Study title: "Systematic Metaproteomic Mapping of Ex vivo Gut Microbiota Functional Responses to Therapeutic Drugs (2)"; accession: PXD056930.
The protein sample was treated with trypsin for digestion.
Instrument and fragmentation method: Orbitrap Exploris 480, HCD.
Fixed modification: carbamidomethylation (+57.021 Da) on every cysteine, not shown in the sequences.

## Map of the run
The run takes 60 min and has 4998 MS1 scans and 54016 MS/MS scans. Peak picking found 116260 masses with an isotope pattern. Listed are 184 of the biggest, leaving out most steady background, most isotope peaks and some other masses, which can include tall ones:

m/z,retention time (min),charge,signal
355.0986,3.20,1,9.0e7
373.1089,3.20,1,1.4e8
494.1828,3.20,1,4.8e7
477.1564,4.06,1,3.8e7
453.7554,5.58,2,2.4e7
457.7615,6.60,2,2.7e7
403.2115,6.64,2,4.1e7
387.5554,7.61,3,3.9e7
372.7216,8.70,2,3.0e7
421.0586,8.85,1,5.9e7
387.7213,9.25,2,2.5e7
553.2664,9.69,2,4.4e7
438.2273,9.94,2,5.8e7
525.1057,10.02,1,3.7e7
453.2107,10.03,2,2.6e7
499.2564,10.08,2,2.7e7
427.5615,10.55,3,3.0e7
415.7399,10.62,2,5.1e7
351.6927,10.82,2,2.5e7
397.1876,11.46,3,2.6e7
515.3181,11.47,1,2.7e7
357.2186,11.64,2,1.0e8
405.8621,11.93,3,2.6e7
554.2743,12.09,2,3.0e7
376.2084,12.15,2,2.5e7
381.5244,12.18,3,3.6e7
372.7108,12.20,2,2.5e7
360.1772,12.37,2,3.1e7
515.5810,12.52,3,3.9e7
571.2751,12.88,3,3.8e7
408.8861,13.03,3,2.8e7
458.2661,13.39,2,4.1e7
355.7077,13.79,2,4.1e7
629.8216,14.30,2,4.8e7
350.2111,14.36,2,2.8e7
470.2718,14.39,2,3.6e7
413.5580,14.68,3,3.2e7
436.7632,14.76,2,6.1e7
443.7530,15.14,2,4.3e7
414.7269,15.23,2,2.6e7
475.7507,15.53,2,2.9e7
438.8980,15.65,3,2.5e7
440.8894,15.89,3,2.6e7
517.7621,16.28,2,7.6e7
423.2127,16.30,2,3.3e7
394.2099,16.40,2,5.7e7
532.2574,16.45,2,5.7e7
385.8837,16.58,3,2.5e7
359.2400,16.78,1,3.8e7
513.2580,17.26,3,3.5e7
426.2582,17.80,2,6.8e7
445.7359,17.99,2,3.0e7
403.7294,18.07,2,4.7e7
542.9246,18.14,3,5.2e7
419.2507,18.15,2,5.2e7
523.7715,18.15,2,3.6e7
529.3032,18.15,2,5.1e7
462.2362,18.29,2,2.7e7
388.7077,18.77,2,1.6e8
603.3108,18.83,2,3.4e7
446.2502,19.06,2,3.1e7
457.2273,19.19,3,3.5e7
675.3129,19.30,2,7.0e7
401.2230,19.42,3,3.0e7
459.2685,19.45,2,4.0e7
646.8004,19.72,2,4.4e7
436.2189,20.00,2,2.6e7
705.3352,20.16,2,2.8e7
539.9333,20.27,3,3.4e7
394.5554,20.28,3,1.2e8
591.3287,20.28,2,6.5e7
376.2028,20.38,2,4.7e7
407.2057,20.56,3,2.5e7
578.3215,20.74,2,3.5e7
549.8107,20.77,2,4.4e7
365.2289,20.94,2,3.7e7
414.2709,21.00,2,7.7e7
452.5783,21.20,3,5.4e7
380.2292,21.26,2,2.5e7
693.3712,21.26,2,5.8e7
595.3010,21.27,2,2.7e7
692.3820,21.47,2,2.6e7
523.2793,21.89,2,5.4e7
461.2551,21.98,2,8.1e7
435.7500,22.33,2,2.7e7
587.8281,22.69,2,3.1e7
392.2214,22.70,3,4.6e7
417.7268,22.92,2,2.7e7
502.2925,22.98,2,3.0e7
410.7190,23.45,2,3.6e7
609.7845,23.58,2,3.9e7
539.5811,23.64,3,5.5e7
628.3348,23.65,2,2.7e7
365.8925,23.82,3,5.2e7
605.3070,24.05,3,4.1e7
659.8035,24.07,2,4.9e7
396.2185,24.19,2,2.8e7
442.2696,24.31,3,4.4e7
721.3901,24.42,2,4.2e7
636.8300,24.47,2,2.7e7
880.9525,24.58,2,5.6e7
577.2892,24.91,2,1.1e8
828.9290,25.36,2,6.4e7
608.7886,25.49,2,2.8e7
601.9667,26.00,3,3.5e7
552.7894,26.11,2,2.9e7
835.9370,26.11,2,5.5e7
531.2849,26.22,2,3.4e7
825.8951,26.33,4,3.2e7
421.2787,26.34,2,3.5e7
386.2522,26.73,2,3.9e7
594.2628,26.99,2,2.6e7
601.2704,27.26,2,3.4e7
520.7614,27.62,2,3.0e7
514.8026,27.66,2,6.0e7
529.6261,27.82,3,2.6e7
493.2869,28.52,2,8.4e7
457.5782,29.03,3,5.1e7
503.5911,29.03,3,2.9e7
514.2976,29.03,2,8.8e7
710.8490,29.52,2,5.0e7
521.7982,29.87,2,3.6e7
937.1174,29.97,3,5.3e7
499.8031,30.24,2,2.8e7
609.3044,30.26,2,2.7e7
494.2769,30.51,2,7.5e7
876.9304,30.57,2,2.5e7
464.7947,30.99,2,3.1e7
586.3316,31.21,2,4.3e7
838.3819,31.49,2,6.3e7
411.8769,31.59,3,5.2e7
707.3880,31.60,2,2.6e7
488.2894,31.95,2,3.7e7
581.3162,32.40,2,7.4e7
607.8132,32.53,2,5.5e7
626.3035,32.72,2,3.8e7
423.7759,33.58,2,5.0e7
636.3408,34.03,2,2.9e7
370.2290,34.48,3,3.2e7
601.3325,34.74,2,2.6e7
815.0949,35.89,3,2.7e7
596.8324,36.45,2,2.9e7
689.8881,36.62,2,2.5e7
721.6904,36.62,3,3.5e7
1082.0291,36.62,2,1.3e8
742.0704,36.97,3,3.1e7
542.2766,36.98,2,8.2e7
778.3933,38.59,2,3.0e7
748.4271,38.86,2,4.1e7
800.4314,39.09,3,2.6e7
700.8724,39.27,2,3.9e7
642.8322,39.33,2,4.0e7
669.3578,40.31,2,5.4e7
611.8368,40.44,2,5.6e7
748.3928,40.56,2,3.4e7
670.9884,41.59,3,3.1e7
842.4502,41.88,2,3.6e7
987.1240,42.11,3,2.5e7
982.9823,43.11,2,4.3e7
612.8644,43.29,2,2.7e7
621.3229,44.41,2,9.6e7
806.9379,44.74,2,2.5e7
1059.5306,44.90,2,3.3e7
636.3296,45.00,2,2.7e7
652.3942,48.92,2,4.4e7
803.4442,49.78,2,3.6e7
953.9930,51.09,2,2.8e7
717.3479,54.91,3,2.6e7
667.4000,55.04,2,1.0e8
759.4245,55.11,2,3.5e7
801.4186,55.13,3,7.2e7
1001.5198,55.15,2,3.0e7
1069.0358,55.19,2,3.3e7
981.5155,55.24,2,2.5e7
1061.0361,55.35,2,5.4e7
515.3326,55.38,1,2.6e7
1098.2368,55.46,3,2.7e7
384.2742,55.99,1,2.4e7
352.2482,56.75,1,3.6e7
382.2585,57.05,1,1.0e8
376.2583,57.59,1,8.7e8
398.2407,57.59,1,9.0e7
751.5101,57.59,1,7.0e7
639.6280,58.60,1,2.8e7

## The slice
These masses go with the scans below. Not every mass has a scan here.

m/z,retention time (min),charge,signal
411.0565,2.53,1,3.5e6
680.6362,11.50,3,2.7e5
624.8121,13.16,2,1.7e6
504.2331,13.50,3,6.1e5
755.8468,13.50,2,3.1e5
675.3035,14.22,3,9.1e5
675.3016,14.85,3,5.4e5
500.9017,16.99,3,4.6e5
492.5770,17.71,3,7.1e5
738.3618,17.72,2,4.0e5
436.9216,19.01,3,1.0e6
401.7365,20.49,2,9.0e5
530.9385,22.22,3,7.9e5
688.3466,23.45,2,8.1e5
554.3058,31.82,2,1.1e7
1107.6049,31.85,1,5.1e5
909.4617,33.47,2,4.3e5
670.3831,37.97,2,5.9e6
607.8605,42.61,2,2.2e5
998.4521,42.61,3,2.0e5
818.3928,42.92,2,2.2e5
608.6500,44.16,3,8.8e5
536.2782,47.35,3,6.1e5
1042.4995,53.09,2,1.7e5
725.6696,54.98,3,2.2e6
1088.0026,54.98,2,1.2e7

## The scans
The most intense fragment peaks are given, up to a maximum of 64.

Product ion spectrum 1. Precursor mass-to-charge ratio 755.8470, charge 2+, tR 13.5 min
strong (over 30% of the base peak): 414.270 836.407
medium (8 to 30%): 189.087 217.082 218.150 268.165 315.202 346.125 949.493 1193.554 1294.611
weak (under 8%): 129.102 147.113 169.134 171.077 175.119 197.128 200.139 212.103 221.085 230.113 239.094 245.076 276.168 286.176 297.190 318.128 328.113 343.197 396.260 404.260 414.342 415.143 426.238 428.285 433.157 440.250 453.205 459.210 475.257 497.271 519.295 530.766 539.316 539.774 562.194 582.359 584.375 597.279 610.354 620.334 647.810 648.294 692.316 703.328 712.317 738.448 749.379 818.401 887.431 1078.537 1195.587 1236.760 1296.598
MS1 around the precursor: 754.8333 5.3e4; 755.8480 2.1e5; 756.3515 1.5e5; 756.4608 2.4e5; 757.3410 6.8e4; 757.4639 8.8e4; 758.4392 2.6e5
Proposed sequence: SETDELSETDKTR (0.99)
Peak labels:
| m/z | ion |
|---|---|
| 175.119 | y1 |
| 189.087 | a2 |
| 217.082 | b2 |
| 245.076 | internal DE |
| 276.168 | y2 |
| 318.128 | b3 |
| 328.113 | internal ETD-H2O |
| 346.125 | internal ETD |
| 404.260 | y3 |
| 415.143 | b4-H2O |
| 433.157 | b4 |
| 459.210 | internal TDEL |
| 475.257 | y8^2 |
| 519.295 | y4 |
| 530.766 | y9-H2O^2 |
| 539.774 | y9^2 |
| 562.194 | b5 |
| 597.279 | y10^2 |
| 620.334 | y5 |
| 647.810 | y11^2 |
| 703.328 | y12-H2O^2 |
| 712.317 | y12^2 |
| 749.379 | y6 |
| 818.401 | y7-H2O |
| 836.407 | y7 |
| 949.493 | y8 |
| 1078.537 | y9 |
| 1193.554 | y10 |
| 1294.611 | y11 |

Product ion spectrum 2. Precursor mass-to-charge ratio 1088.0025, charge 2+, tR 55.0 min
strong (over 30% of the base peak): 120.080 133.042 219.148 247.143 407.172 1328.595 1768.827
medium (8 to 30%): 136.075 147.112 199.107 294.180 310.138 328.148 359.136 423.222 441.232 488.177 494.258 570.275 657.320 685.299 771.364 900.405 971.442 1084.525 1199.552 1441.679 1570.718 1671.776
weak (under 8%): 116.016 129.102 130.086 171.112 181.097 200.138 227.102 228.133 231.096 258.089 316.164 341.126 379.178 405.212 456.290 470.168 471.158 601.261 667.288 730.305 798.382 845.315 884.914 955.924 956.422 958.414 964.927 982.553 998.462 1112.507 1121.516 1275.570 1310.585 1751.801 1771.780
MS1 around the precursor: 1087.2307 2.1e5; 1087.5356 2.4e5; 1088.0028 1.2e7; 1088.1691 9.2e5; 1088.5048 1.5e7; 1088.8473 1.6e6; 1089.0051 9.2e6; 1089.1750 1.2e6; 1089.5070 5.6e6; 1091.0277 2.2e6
Proposed sequence: FVCPTELEDLAENYAEFK (0.99)
Peak labels:
| m/z | ion |
|---|---|
| 120.080 | imm(F) |
| 129.102 | y1-H2O |
| 130.086 | y1-NH3 |
| 133.042 | imm(C(cam)) |
| 136.075 | imm(Y) |
| 147.112 | y1 |
| 171.112 | internal PT-CO |
| 181.097 | internal PT-H2O |
| 199.107 | internal PT |
| 219.148 | a2 |
| 231.096 | internal TE |
| 247.143 | b2 |
| 258.089 | internal CP |
| 294.180 | y2 |
| 310.138 | internal PTE-H2O |
| 328.148 | internal PTE |
| 341.126 | internal CPT-H2O |
| 359.136 | internal CPT |
| 379.178 | a3 |
| 405.212 | y3-H2O |
| 407.172 | b3 |
| 423.222 | y3 |
| 441.232 | internal PTEL |
| 488.177 | internal CPTE |
| 494.258 | y4 |
| 570.275 | internal PTELE |
| 657.320 | y5 |
| 685.299 | internal PTELED |
| 771.364 | y6 |
| 884.914 | y15^2 |
| 900.405 | y7 |
| 955.924 | y16-H2O^2 |
| 956.422 | y16-NH3^2 |
| 964.927 | y16^2 |
| 971.442 | y8 |
| 1084.525 | y9 |
| 1199.552 | y10 |
| 1310.585 | y11-H2O |
| 1328.595 | y11 |
| 1441.679 | y12 |
| 1570.718 | y13 |
| 1671.776 | y14 |
| 1751.801 | y15-NH3 |
| 1768.827 | y15 |

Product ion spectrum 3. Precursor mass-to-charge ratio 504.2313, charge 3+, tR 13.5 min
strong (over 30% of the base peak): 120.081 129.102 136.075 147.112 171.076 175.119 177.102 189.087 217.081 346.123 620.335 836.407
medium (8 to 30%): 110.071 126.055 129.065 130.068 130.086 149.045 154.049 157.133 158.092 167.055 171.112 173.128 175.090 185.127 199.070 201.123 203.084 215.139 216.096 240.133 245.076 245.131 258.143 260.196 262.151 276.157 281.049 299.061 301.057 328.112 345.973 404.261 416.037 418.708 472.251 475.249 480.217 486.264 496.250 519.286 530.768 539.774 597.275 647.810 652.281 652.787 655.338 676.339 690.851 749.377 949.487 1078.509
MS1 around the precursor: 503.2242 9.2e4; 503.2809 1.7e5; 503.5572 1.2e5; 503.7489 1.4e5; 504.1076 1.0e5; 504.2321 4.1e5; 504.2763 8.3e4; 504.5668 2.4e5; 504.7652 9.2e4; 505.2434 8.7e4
Same neutral mass as scan 1, in a different charge state and at about the same time. The peaks in common include that scan's y4, y5, y6, y7, y8, y8^2, y9^2 and y11^2.
Proposed sequence: SETDELSETDKTR (0.99)
Peak labels:
| m/z | ion |
|---|---|
| 158.092 | y1-NH3 |
| 175.119 | y1 |
| 189.087 | a2 |
| 199.070 | b2-H2O |
| 217.081 | b2 |
| 328.112 | internal ETD-H2O |
| 346.123 | internal ETD |
| 404.261 | y3 |
| 418.708 | y7^2 |
| 475.249 | y8^2 |
| 519.286 | y4 |
| 530.768 | y9-H2O^2 |
| 539.774 | y9^2 |
| 620.335 | y5 |
| 647.810 | y11^2 |
| 749.377 | y6 |
| 836.407 | y7 |
| 949.487 | y8 |

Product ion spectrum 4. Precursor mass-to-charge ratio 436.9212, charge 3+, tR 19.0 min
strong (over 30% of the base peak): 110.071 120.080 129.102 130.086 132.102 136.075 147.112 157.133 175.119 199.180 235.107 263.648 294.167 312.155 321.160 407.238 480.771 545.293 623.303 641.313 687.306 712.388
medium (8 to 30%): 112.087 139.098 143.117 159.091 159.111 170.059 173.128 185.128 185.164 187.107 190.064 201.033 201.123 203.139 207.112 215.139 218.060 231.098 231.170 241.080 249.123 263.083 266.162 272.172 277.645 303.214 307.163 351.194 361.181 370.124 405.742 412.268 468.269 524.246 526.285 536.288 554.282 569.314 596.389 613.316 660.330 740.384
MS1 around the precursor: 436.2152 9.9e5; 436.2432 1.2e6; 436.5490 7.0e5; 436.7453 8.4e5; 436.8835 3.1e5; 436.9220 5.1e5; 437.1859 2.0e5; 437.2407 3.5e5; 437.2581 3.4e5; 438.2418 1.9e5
Proposed sequence: LIEEEVALHKK (0.90)
Peak labels:
| m/z | ion |
|---|---|
| 110.071 | imm(H) |
| 129.102 | y1-H2O |
| 130.086 | y1-NH3 |
| 147.112 | y1 |
| 199.180 | a2 |
| 412.268 | y3 |
| 468.269 | y8-H2O^2 |
| 596.389 | y5 |

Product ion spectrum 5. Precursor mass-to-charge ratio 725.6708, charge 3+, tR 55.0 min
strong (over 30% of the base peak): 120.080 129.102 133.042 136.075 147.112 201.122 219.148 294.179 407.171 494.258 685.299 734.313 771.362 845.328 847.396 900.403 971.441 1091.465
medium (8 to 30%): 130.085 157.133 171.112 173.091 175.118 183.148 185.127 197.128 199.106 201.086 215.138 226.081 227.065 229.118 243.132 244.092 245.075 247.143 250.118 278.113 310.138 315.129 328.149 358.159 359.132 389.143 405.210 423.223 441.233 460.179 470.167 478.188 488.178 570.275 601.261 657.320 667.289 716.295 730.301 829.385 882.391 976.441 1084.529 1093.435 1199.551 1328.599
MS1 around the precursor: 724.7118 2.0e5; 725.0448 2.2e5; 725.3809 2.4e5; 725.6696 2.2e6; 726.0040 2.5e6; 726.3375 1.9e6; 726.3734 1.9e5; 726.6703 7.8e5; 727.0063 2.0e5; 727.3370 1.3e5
The same neutral mass as scan 2, at another charge and at about the same time. Recurring here: that scan's y4, y5, y6, y7, y8, y9, y10 and y11.
Proposed sequence: FVCPTELEDLAENYAEFK (0.99)
Peak labels:
| m/z | ion |
|---|---|
| 120.080 | imm(F) |
| 129.102 | y1-H2O |
| 130.085 | y1-NH3 |
| 133.042 | imm(C(cam)) |
| 136.075 | imm(Y) |
| 147.112 | y1 |
| 157.133 | internal LA-CO |
| 171.112 | internal PT-CO |
| 173.091 | internal AE-CO |
| 185.127 | internal LA |
| 199.106 | internal PT |
| 201.086 | internal AE |
| 201.122 | internal DL-CO |
| 215.138 | internal EL-CO |
| 219.148 | a2 |
| 226.081 | internal EN-H2O |
| 227.065 | internal ED-H2O |
| 229.118 | internal DL |
| 243.132 | internal EL |
| 244.092 | internal EN |
| 245.075 | internal ED |
| 247.143 | b2 |
| 250.118 | internal NY-CO |
| 278.113 | internal NY |
| 294.179 | y2 |
| 310.138 | internal PTE-H2O |
| 315.129 | internal AEN |
| 328.149 | internal PTE |
| 358.159 | internal LED |
| 405.210 | y3-H2O |
| 407.171 | b3 |
| 423.223 | y3 |
| 441.233 | internal PTEL |
| 478.188 | internal AENY |
| 488.178 | internal CPTE |
| 494.258 | y4 |
| 570.275 | internal PTELE |
| 657.320 | y5 |
| 685.299 | internal PTELED |
| 734.313 | b6 |
| 771.362 | y6 |
| 829.385 | b7-H2O |
| 847.396 | b7 |
| 882.391 | y7-H2O |
| 900.403 | y7 |
| 971.441 | y8 |
| 976.441 | b8 |
| 1084.529 | y9 |
| 1091.465 | b9 |
| 1199.551 | y10 |
| 1328.599 | y11 |

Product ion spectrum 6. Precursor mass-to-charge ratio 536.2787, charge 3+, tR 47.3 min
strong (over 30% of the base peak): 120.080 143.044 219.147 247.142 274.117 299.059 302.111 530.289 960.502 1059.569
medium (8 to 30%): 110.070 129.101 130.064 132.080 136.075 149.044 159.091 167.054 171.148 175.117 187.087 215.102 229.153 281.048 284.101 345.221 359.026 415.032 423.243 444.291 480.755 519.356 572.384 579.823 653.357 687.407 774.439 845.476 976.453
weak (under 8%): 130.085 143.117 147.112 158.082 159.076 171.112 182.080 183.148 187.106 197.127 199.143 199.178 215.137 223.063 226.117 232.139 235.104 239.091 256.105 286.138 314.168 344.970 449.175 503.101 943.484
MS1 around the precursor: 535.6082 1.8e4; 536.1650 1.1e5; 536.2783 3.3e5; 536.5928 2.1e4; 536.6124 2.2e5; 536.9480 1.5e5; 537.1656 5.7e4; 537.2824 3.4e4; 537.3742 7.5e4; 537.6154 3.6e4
Proposed sequence: DWFVVDASDKVLGR (0.99)
Peak labels:
| m/z | ion |
|---|---|
| 120.080 | imm(F) |
| 143.117 | internal LG-CO |
| 159.076 | internal AS |
| 159.091 | imm(W) |
| 171.112 | internal LG |
| 171.148 | internal VV-CO |
| 175.117 | y1 |
| 187.106 | internal VD-CO |
| 199.143 | internal VV |
| 215.102 | internal VD |
| 219.147 | internal FV-CO |
| 232.139 | y2 |
| 247.142 | internal FV |
| 274.117 | a2 |
| 284.101 | b2-H2O |
| 286.138 | internal VDA |
| 302.111 | b2 |
| 314.168 | internal VVD |
| 345.221 | y3 |
| 423.243 | y8^2 |
| 444.291 | y4 |
| 449.175 | b3 |
| 480.755 | y9^2 |
| 530.289 | y10^2 |
| 572.384 | y5 |
| 579.823 | y11^2 |
| 653.357 | y12^2 |
| 687.407 | y6 |
| 774.439 | y7 |
| 845.476 | y8 |
| 943.484 | y9-NH3 |
| 960.502 | y9 |
| 1059.569 | y10 |

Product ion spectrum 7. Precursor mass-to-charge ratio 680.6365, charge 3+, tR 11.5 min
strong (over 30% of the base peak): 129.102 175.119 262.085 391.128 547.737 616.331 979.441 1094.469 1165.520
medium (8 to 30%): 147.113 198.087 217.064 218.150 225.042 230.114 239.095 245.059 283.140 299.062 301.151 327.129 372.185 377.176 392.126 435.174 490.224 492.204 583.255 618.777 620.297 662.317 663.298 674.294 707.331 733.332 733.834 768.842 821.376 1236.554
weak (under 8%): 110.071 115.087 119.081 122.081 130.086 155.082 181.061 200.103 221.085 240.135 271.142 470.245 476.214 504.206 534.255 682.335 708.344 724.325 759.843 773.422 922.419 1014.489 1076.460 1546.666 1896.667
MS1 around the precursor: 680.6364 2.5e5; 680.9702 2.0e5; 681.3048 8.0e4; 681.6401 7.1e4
Proposed sequence: M[Oxidation]NELATQAAN[Deamidated]GTNSKDSDR (0.99)
Peak labels:
| m/z | ion |
|---|---|
| 175.119 | y1 |
| 198.087 | b2-CH4SO |
| 200.103 | internal QA |
| 230.114 | internal TQ |
| 245.059 | b2-NH3 |
| 262.085 | b2 |
| 283.140 | internal ATQ-H2O |
| 301.151 | internal ATQ |
| 327.129 | b3-CH4SO |
| 372.185 | internal ATQA |
| 377.176 | y3 |
| 391.128 | b3 |
| 476.214 | a4 |
| 490.224 | y9^2 |
| 492.204 | y4 |
| 504.206 | b4 |
| 547.737 | y10^2 |
| 583.255 | y11^2 |
| 618.777 | y12^2 |
| 620.297 | y5 |
| 674.294 | y13-NH3^2 |
| 707.331 | y6 |
| 724.325 | y14-H2O^2 |
| 733.332 | y14^2 |
| 733.834 | y14^2 13C |
| 759.843 | y15-H2O^2 |
| 768.842 | y15^2 |
| 821.376 | y7 |
| 922.419 | y8 |
| 979.441 | y9 |
| 1076.460 | y10-H2O |
| 1094.469 | y10 |
| 1236.554 | y12 |

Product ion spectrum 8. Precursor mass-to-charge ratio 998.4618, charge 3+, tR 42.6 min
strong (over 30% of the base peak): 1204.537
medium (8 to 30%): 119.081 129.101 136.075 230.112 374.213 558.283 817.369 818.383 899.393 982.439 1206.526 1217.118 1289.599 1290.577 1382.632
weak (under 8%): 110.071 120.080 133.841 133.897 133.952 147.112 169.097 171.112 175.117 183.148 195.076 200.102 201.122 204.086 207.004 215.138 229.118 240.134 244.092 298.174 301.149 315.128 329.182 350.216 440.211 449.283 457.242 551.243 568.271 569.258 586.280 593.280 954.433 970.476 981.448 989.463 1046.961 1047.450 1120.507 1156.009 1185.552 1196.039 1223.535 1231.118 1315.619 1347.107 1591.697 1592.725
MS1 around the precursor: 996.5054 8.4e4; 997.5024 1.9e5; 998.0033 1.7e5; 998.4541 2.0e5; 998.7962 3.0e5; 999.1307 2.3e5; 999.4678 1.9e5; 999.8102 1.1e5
Proposed sequence: TQADGLPAFEGGWTVYDRPDAAEGDQAR (0.90)
Peak labels:
| m/z | ion |
|---|---|
| 120.080 | imm(F) |
| 136.075 | imm(Y) |
| 169.097 | internal PA |
| 171.112 | internal GL |
| 175.117 | y1 |
| 200.102 | internal QA |
| 201.122 | internal TV |
| 230.112 | b2 |
| 244.092 | internal DQ |
| 301.149 | b3 |
| 315.128 | internal QAD |
| 374.213 | y3 |
| 558.283 | a6 |
| 568.271 | b6-H2O |
| 569.258 | b6-NH3 |
| 586.280 | b6 |
| 593.280 | y11^2 |
| 817.369 | y8 |
| 982.439 | y18^2 |
| 1046.961 | y19^2 |
| 1120.507 | y20^2 |
| 1156.009 | y21^2 |
| 1185.552 | y11 |
| 1196.039 | y22-NH3^2 |
| 1204.537 | y22^2 |
| 1289.599 | y24^2 |
| 1347.107 | y25^2 |
| 1382.632 | y26^2 |

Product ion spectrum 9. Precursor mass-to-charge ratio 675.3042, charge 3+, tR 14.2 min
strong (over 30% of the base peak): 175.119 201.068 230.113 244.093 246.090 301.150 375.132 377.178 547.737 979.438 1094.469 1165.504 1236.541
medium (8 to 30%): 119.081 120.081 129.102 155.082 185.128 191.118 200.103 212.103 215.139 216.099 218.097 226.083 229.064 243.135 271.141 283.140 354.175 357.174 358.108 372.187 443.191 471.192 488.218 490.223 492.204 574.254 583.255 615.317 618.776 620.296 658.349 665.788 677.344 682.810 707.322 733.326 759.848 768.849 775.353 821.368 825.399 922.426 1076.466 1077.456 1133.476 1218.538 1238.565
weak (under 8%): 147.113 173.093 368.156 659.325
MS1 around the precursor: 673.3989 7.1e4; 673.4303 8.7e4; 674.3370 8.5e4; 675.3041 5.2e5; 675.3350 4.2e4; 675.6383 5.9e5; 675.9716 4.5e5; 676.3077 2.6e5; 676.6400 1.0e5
Relative to scan 7, this peptide measures about 16.00 Da lighter. Recurring here: that scan's y9^2, y10, y10^2, y11^2, y12, y12^2, y14^2 and y15^2. Moved by the same mass: that scan's b2 to 246.090, b3 to 375.132, b4 to 488.218.
Proposed sequence: MNELATQAAN[Deamidated]GTNSKDSDR (0.99)
Peak labels:
| m/z | ion |
|---|---|
| 155.082 | internal AT-H2O |
| 173.093 | internal AT |
| 175.119 | y1 |
| 185.128 | internal LA |
| 200.103 | internal QA |
| 212.103 | internal TQ-H2O |
| 215.139 | internal EL-CO |
| 216.099 | internal TN |
| 218.097 | a2 |
| 226.083 | internal NE-H2O |
| 229.064 | b2-NH3 |
| 230.113 | internal TQ |
| 243.135 | internal EL |
| 244.093 | internal NE |
| 246.090 | b2 |
| 271.141 | internal QAA |
| 283.140 | internal ATQ-H2O |
| 301.150 | internal ATQ |
| 354.175 | y6^2 |
| 357.174 | internal NEL |
| 358.108 | b3-NH3 |
| 372.187 | internal ATQA |
| 375.132 | b3 |
| 377.178 | y3 |
| 471.192 | b4-NH3 |
| 488.218 | b4 |
| 490.223 | y9^2 |
| 492.204 | y4 |
| 547.737 | y10^2 |
| 574.254 | y11-H2O^2 |
| 583.255 | y11^2 |
| 618.776 | y12^2 |
| 620.296 | y5 |
| 682.810 | y13^2 |
| 707.322 | y6 |
| 733.326 | y14^2 |
| 759.848 | y15-H2O^2 |
| 768.849 | y15^2 |
| 821.368 | y7 |
| 825.399 | y16^2 |
| 922.426 | y8 |
| 979.438 | y9 |
| 1076.466 | y10-H2O |
| 1077.456 | y10-NH3 |
| 1094.469 | y10 |
| 1165.504 | y11 |
| 1218.538 | y12-H2O |
| 1236.541 | y12 |

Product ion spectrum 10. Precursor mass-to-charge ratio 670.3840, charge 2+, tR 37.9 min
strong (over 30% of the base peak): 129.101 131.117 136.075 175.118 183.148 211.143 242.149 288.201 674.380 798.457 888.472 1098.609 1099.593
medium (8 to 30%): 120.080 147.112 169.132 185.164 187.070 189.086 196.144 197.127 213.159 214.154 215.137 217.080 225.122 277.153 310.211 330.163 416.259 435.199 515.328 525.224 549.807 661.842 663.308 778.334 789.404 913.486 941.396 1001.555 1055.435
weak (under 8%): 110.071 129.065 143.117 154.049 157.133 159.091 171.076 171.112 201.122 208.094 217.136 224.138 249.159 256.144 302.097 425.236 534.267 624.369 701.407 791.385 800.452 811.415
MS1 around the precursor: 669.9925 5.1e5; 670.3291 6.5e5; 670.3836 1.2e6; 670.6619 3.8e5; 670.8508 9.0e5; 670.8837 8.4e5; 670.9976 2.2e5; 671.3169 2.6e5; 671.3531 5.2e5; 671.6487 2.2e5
Proposed sequence: IQPLVDGTLDIR (0.98)
Peak labels:
| m/z | ion |
|---|---|
| 175.118 | y1 |
| 214.154 | a2 |
| 224.138 | b2-H2O |
| 225.122 | b2-NH3 |
| 242.149 | b2 |
| 288.201 | y2 |
| 310.211 | internal PLV |
| 330.163 | internal TLD |
| 425.236 | internal PLVD |
| 549.807 | y10^2 |
| 674.380 | y6 |
| 789.404 | y7 |
| 888.472 | y8 |
| 1001.555 | y9 |
| 1098.609 | y10 |
Apparently also in the isolation window: SEPIKGDLLNYDEVMER (3+), giving b2 217.080, y3 435.199, y4 534.267, y5 663.308, y6 778.334, y7 941.396, y8 1055.435

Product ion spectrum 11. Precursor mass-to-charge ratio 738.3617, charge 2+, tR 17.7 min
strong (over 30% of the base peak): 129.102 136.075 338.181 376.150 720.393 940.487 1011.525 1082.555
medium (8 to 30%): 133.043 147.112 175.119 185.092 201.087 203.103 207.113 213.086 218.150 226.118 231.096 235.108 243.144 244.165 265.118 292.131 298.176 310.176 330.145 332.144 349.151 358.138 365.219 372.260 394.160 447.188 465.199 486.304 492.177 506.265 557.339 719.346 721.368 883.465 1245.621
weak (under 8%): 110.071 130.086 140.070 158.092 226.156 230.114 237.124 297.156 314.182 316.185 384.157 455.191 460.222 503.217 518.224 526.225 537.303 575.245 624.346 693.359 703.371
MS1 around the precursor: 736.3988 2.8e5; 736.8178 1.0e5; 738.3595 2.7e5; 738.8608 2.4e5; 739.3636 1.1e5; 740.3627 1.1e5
Proposed sequence: ETYAAGYYANKPK (0.99)
Peak labels:
| m/z | ion |
|---|---|
| 129.102 | y1-H2O |
| 130.086 | y1-NH3 |
| 136.075 | imm(Y) |
| 147.112 | y1 |
| 203.103 | a2 |
| 207.113 | internal YA-CO |
| 213.086 | b2-H2O |
| 226.156 | y2-H2O |
| 231.096 | b2 |
| 235.108 | internal YA |
| 237.124 | internal TY-CO |
| 243.144 | internal NK |
| 244.165 | y2 |
| 265.118 | internal TY |
| 314.182 | internal ANK |
| 349.151 | internal YAN |
| 372.260 | y3 |
| 376.150 | b3-H2O |
| 384.157 | internal GYY |
| 394.160 | b3 |
| 447.188 | b4-H2O |
| 455.191 | internal AGYY |
| 465.199 | b4 |
| 486.304 | y4 |
| 506.265 | y9^2 |
| 518.224 | b5-H2O |
| 557.339 | y5 |
| 575.245 | b6-H2O |
| 703.371 | y6-NH3 |
| 883.465 | y7 |
| 940.487 | y8 |
| 1011.525 | y9 |
| 1082.555 | y10 |
| 1245.621 | y11 |

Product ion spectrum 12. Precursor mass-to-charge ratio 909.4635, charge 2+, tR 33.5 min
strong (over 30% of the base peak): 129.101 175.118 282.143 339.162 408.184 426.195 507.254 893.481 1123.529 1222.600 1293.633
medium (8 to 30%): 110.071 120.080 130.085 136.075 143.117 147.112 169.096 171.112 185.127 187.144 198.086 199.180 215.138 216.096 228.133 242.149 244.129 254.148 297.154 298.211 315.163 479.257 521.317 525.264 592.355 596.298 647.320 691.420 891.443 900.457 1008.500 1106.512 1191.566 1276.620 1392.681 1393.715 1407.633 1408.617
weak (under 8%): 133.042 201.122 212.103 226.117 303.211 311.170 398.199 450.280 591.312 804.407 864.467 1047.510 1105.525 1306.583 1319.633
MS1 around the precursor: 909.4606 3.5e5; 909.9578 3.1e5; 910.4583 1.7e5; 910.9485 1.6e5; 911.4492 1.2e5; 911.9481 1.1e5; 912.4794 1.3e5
Proposed sequence: [Gln->pyro-Glu]-QVAGSVAVDDSDVAAFKR (0.90)
Peak labels:
| m/z | ion |
|---|---|
| 120.080 | imm(F) |
| 143.117 | internal VA-CO |
| 171.112 | internal VA |
| 175.118 | y1 |
| 198.086 | internal AGS-H2O |
| 216.096 | internal AGS |
| 226.117 | internal GSV-H2O |
| 228.133 | internal VAG |
| 242.149 | internal VAA |
| 244.129 | internal GSV |
| 254.148 | a3 |
| 282.143 | b3 |
| 303.211 | y2 |
| 311.170 | a4 |
| 315.163 | internal VAGS |
| 339.162 | b4 |
| 398.199 | a5 |
| 408.184 | b5-H2O |
| 426.195 | b5 |
| 450.280 | y3 |
| 507.254 | b6-H2O |
| 521.317 | y4 |
| 525.264 | b6 |
| 592.355 | y5 |
| 596.298 | b7 |
| 647.320 | y12^2 |
| 691.420 | y6 |
| 804.407 | y16^2 |
| 893.481 | y8 |
| 1008.500 | y9 |
| 1105.525 | y10-H2O |
| 1106.512 | y10-NH3 |
| 1123.529 | y10 |
| 1222.600 | y11 |
| 1276.620 | y12-NH3 |
| 1293.633 | y12 |

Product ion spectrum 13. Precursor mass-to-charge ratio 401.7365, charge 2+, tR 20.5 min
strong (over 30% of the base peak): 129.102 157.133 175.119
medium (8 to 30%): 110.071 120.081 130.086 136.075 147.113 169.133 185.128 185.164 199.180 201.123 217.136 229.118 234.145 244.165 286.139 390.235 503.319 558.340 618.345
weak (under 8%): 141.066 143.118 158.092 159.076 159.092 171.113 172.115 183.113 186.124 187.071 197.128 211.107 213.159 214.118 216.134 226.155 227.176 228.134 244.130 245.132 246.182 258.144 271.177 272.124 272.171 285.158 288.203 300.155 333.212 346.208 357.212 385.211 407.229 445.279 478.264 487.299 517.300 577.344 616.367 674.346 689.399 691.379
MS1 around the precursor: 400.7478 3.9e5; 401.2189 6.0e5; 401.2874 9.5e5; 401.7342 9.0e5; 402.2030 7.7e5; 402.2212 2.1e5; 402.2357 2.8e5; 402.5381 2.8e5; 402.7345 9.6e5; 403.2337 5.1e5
Proposed sequence: AIDLGVSK (0.99)
Peak labels:
| m/z | ion |
|---|---|
| 129.102 | y1-H2O |
| 130.086 | y1-NH3 |
| 147.113 | y1 |
| 157.133 | a2 |
| 185.128 | b2 |
| 216.134 | y2-H2O |
| 234.145 | y2 |
| 244.130 | internal GVS |
| 286.139 | internal DLG |
| 300.155 | b3 |
| 333.212 | y3 |
| 357.212 | y7-H2O^2 |
| 385.211 | internal DLGV |
| 390.235 | y4 |
| 503.319 | y5 |
| 618.345 | y6 |

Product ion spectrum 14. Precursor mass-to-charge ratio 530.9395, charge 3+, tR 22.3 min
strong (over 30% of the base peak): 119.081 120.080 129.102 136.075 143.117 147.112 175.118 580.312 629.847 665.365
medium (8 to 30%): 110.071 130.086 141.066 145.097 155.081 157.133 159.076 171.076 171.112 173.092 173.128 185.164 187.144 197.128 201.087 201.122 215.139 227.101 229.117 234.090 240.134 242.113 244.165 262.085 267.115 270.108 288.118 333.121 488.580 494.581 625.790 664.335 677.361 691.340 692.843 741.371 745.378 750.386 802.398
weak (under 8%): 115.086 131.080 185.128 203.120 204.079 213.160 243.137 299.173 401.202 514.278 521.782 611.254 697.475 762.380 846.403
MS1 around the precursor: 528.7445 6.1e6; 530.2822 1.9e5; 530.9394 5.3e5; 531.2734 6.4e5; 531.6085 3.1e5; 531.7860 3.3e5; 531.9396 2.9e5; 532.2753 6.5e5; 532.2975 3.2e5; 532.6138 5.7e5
Proposed sequence: TCAVTGPARPELYR (0.90)
Peak labels:
| m/z | ion |
|---|---|
| 136.075 | imm(Y) |
| 175.118 | y1 |
| 234.090 | a2 |
| 262.085 | b2 |
| 333.121 | b3 |
| 580.312 | y4 |
| 629.847 | y11^2 |
| 665.365 | y12^2 |
| 677.361 | y5 |
| 745.378 | y13^2 |

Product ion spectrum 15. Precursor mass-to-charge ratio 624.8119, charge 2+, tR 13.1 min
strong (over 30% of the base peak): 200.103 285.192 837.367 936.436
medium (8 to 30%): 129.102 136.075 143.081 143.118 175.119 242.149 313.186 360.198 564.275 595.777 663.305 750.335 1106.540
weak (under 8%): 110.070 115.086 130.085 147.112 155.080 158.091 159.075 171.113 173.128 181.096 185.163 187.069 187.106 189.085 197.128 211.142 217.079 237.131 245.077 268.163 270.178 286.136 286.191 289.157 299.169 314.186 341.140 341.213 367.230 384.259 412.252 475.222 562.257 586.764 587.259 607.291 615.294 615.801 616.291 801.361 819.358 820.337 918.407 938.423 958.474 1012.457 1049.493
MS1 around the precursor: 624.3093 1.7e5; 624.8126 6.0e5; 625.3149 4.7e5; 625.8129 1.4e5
Proposed sequence: AAGLVSSTSDANR (0.99)
Peak labels:
| m/z | ion |
|---|---|
| 115.086 | a2 |
| 143.081 | b2 |
| 143.118 | internal GL-CO |
| 158.091 | y1-NH3 |
| 159.075 | internal DA-CO |
| 171.113 | internal GL |
| 175.119 | y1 |
| 187.069 | internal DA |
| 187.106 | internal VS |
| 189.085 | internal ST |
| 200.103 | b3 |
| 242.149 | internal AGL |
| 270.178 | internal GLV |
| 285.192 | a4 |
| 313.186 | b4 |
| 360.198 | y3 |
| 384.259 | a5 |
| 412.252 | b5 |
| 475.222 | y4 |
| 562.257 | y5 |
| 615.801 | p-H2O^2 |
| 663.305 | y6 |
| 750.335 | y7 |
| 819.358 | y8-H2O |
| 820.337 | y8-NH3 |
| 837.367 | y8 |
| 936.436 | y9 |
| 1106.540 | y11 |

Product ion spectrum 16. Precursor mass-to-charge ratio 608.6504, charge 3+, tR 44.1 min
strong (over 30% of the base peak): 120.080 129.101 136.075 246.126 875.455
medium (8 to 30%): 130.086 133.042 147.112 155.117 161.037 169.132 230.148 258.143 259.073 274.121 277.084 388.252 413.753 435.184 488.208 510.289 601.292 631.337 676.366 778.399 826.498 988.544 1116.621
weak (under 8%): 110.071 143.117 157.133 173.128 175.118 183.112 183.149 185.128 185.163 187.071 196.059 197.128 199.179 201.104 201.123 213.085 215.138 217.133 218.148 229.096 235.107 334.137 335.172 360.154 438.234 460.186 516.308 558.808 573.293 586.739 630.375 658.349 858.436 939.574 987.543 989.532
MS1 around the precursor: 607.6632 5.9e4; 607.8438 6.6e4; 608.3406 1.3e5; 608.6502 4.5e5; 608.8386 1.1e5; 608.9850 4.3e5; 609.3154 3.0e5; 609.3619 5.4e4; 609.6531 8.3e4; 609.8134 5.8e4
Proposed sequence: CIADFTKIPFDQLQK (0.99)
Peak labels:
| m/z | ion |
|---|---|
| 120.080 | imm(F) |
| 129.101 | y1-H2O |
| 130.086 | y1-NH3 |
| 133.042 | a1 |
| 147.112 | y1 |
| 157.133 | internal IA-CO |
| 185.128 | internal IA |
| 187.071 | internal AD |
| 230.148 | internal TK |
| 246.126 | a2 |
| 258.143 | y2-NH3 |
| 274.121 | b2 |
| 334.137 | internal ADF |
| 360.154 | internal PFD |
| 388.252 | y3 |
| 435.184 | internal ADFT |
| 438.234 | y7^2 |
| 460.186 | b4 |
| 488.208 | internal PFDQ |
| 516.308 | y4 |
| 601.292 | internal PFDQL |
| 631.337 | y5 |
| 778.399 | y6 |
| 858.436 | y7-NH3 |
| 875.455 | y7 |
| 988.544 | y8 |
| 1116.621 | y9 |

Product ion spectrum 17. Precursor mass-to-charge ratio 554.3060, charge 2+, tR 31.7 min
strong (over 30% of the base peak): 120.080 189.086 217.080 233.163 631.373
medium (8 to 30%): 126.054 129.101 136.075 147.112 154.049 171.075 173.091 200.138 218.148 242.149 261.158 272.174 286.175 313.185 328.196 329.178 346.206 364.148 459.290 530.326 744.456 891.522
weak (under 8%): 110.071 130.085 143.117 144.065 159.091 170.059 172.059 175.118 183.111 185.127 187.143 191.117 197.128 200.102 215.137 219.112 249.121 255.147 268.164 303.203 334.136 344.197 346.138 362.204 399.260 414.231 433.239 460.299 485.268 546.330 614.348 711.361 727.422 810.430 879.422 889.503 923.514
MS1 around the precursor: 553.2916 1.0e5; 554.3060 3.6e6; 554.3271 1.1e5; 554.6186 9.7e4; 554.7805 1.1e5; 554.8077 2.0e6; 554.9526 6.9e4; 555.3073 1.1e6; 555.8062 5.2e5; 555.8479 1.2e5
Proposed sequence: SEFITALQAK (0.99)
Peak labels:
| m/z | ion |
|---|---|
| 120.080 | imm(F) |
| 129.101 | y1-H2O |
| 130.085 | y1-NH3 |
| 147.112 | y1 |
| 173.091 | internal TA |
| 185.127 | internal AL |
| 187.143 | internal IT-CO |
| 189.086 | a2 |
| 197.128 | internal IT-H2O |
| 200.102 | internal QA |
| 200.138 | y2-H2O |
| 215.137 | internal IT |
| 217.080 | b2 |
| 218.148 | y2 |
| 233.163 | internal FI-CO |
| 242.149 | internal LQ |
| 261.158 | internal FI |
| 268.164 | internal ITA-H2O |
| 286.175 | internal ITA |
| 313.185 | internal ALQ |
| 328.196 | y3-H2O |
| 329.178 | y3-NH3 |
| 344.197 | internal FIT-H2O |
| 346.138 | b3-H2O |
| 346.206 | y3 |
| 362.204 | internal FIT |
| 364.148 | b3 |
| 399.260 | internal ITAL |
| 414.231 | internal TALQ |
| 433.239 | internal FITA |
| 459.290 | y4 |
| 530.326 | y5 |
| 614.348 | y6-NH3 |
| 631.373 | y6 |
| 744.456 | y7 |
| 891.522 | y8 |

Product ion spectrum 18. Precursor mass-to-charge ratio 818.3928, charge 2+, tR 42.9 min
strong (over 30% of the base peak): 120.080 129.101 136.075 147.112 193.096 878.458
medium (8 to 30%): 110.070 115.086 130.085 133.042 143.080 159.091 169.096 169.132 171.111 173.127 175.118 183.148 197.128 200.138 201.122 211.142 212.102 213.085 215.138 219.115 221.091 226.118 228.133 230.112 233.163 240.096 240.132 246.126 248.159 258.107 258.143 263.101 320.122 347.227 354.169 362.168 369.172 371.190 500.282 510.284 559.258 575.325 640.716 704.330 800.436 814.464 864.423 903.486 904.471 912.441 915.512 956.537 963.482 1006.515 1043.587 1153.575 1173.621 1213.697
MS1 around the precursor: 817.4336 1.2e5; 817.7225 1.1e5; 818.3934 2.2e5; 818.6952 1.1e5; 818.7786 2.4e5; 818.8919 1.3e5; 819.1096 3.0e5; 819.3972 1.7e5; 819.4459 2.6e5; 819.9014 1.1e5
Proposed sequence: GYFDFGAPAAEYTVK (0.99)
Peak labels:
| m/z | ion |
|---|---|
| 120.080 | imm(F) |
| 129.101 | y1-H2O |
| 130.085 | y1-NH3 |
| 136.075 | imm(Y) |
| 147.112 | y1 |
| 193.096 | a2 |
| 221.091 | b2 |
| 226.118 | internal GAP |
| 240.132 | internal APA |
| 320.122 | internal DFG |
| 347.227 | y3 |
| 369.172 | internal PAAE |
| 510.284 | y4 |
| 878.458 | y8 |
| 1006.515 | y10 |
| 1153.575 | y11 |

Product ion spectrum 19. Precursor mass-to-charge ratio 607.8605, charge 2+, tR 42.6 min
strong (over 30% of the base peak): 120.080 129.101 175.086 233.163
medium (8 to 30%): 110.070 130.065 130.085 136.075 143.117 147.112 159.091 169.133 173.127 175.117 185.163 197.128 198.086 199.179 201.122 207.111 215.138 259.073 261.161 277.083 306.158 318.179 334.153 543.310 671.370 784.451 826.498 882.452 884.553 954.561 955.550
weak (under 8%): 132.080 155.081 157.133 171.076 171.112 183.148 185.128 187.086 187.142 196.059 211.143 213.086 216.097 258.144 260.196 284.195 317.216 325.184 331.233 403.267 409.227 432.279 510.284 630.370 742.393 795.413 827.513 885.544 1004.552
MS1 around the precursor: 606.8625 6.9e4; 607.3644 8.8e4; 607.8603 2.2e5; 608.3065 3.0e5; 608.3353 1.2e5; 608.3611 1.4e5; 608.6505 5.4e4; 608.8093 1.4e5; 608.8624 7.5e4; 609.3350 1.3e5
Proposed sequence: FIGLLGAPEGIK (0.99)
Peak labels:
| m/z | ion |
|---|---|
| 120.080 | imm(F) |
| 129.101 | y1-H2O |
| 130.085 | y1-NH3 |
| 147.112 | y1 |
| 233.163 | a2 |
| 260.196 | y2 |
| 261.161 | b2 |
| 284.195 | internal IGL |
| 317.216 | y3 |
| 318.179 | b3 |
| 543.310 | y5 |
| 671.370 | y7 |
| 784.451 | y8 |
| 954.561 | y10 |

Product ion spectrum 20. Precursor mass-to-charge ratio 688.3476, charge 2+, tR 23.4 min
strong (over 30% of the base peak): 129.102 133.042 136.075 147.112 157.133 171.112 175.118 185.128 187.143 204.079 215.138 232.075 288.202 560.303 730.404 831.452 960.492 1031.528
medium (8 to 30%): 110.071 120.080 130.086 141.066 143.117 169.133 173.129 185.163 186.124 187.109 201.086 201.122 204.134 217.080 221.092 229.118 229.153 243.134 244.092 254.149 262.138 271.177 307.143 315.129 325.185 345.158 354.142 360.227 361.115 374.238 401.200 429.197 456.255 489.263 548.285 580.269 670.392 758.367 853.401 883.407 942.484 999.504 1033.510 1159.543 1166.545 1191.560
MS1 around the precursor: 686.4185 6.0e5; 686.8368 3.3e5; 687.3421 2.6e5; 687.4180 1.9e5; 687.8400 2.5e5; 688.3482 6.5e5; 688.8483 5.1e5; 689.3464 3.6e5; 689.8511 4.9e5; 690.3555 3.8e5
Proposed sequence: AICAETGIAENVK (0.99)
Peak labels:
| m/z | ion |
|---|---|
| 129.102 | y1-H2O |
| 130.086 | y1-NH3 |
| 133.042 | imm(C(cam)) |
| 147.112 | y1 |
| 157.133 | a2 |
| 185.128 | b2 |
| 229.153 | y2-NH3 |
| 315.129 | internal AEN |
| 345.158 | b3 |
| 360.227 | y3 |
| 361.115 | internal CAE |
| 401.200 | internal ETGI |
| 489.263 | y4 |
| 560.303 | y5 |
| 730.404 | y7 |
| 831.452 | y8 |
| 942.484 | y9-H2O |
| 960.492 | y9 |
| 1031.528 | y10 |
| 1191.560 | y11 |

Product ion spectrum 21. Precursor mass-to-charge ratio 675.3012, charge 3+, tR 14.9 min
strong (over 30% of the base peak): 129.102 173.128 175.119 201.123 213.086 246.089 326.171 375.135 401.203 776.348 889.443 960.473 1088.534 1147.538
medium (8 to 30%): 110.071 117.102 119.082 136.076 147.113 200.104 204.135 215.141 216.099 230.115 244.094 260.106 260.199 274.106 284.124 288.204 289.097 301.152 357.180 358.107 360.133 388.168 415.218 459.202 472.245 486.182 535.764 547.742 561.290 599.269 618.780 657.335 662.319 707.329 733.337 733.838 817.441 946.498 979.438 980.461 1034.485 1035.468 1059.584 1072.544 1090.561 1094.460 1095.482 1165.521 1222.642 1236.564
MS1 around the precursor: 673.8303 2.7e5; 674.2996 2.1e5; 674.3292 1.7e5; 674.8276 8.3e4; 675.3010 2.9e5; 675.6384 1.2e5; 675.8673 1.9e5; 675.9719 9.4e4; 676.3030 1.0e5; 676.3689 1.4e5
The same precursor as scan 9. Recurring here: that scan's y6, y9, y10, y10^2, y11, y12, y12^2 and y14^2.
Proposed sequence: MNELATQAAN[Deamidated]GTNSKDSDR (0.98)
Peak labels:
| m/z | ion |
|---|---|
| 175.119 | y1 |
| 246.089 | b2 |
| 358.107 | b3-NH3 |
| 375.135 | b3 |
| 547.742 | y10^2 |
| 618.780 | y12^2 |
| 707.329 | y6 |
| 733.337 | y14^2 |
| 733.838 | y14^2 13C |
| 979.438 | y9 |
| 1094.460 | y10 |
| 1165.521 | y11 |
| 1236.564 | y12 |

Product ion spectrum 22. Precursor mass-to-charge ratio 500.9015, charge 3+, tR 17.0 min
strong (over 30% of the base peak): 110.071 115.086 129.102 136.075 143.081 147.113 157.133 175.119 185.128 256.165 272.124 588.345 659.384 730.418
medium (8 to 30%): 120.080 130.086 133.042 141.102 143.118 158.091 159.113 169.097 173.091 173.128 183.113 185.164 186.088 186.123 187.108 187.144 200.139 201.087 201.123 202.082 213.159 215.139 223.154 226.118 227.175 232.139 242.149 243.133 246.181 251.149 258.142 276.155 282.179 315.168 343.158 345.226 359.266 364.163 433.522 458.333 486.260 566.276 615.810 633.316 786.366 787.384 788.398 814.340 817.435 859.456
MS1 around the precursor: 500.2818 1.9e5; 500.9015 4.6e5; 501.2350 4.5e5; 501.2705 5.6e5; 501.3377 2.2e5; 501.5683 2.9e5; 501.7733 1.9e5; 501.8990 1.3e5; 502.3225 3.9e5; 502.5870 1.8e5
Proposed sequence: ALHLDHGTYEGCK (0.50)
Peak labels:
| m/z | ion |
|---|---|
| 110.071 | imm(H) |
| 129.102 | y1-H2O |
| 130.086 | y1-NH3 |
| 133.042 | imm(C(cam)) |
| 136.075 | imm(Y) |
| 147.113 | y1 |
| 157.133 | a2 |
| 185.128 | b2 |
| 364.163 | y3 |
| 814.340 | y7 |

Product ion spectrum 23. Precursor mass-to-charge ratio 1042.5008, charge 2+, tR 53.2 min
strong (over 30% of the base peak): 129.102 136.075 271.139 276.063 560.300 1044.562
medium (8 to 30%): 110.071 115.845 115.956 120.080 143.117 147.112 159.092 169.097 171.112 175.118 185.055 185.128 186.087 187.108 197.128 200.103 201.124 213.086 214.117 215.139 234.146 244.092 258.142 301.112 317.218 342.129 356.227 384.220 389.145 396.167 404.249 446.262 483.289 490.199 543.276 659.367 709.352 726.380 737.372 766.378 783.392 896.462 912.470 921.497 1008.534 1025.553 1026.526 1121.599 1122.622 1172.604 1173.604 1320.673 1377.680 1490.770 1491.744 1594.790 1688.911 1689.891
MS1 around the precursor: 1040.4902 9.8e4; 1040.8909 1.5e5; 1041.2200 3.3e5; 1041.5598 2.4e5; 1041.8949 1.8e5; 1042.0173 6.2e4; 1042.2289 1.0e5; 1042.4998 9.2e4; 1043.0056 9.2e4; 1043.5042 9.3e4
Proposed sequence: CDITSEQELSALADFAVSK (0.99)
Peak labels:
| m/z | ion |
|---|---|
| 120.080 | imm(F) |
| 129.102 | y1-H2O |
| 147.112 | y1 |
| 234.146 | y2 |
| 258.142 | internal AVS |
| 276.063 | b2 |
| 389.145 | b3 |
| 404.249 | y4 |
| 490.199 | b4 |
| 737.372 | y7 |
| 896.462 | y17-NH3^2 |
| 921.497 | y9 |
| 1008.534 | y10 |
| 1121.599 | y11 |
| 1594.790 | y15 |

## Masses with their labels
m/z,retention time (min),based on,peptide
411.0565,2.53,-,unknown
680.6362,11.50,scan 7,M[Oxidation]NELATQAAN[Deamidated]GTNSKDSDR
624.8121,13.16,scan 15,AAGLVSSTSDANR
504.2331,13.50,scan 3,SETDELSETDKTR
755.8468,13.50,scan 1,SETDELSETDKTR
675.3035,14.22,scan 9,MNELATQAAN[Deamidated]GTNSKDSDR
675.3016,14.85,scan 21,MNELATQAAN[Deamidated]GTNSKDSDR
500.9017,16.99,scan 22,ALHLDHGTYEGCK (only a guess)
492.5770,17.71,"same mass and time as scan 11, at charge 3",ETYAAGYYANKPK
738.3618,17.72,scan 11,ETYAAGYYANKPK
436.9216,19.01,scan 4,LIEEEVALHKK
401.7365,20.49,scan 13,AIDLGVSK
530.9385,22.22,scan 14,TCAVTGPARPELYR
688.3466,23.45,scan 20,AICAETGIAENVK
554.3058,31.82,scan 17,SEFITALQAK
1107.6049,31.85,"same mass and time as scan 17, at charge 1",SEFITALQAK
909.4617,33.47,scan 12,[Gln->pyro-Glu]-QVAGSVAVDDSDVAAFKR
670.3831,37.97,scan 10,IQPLVDGTLDIR
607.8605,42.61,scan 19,FIGLLGAPEGIK
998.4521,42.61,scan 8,TQADGLPAFEGGWTVYDRPDAAEGDQAR
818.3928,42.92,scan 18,GYFDFGAPAAEYTVK
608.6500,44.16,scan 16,CIADFTKIPFDQLQK
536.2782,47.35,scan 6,DWFVVDASDKVLGR
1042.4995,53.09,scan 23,CDITSEQELSALADFAVSK
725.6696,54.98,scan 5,FVCPTELEDLAENYAEFK
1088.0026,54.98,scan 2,FVCPTELEDLAENYAEFK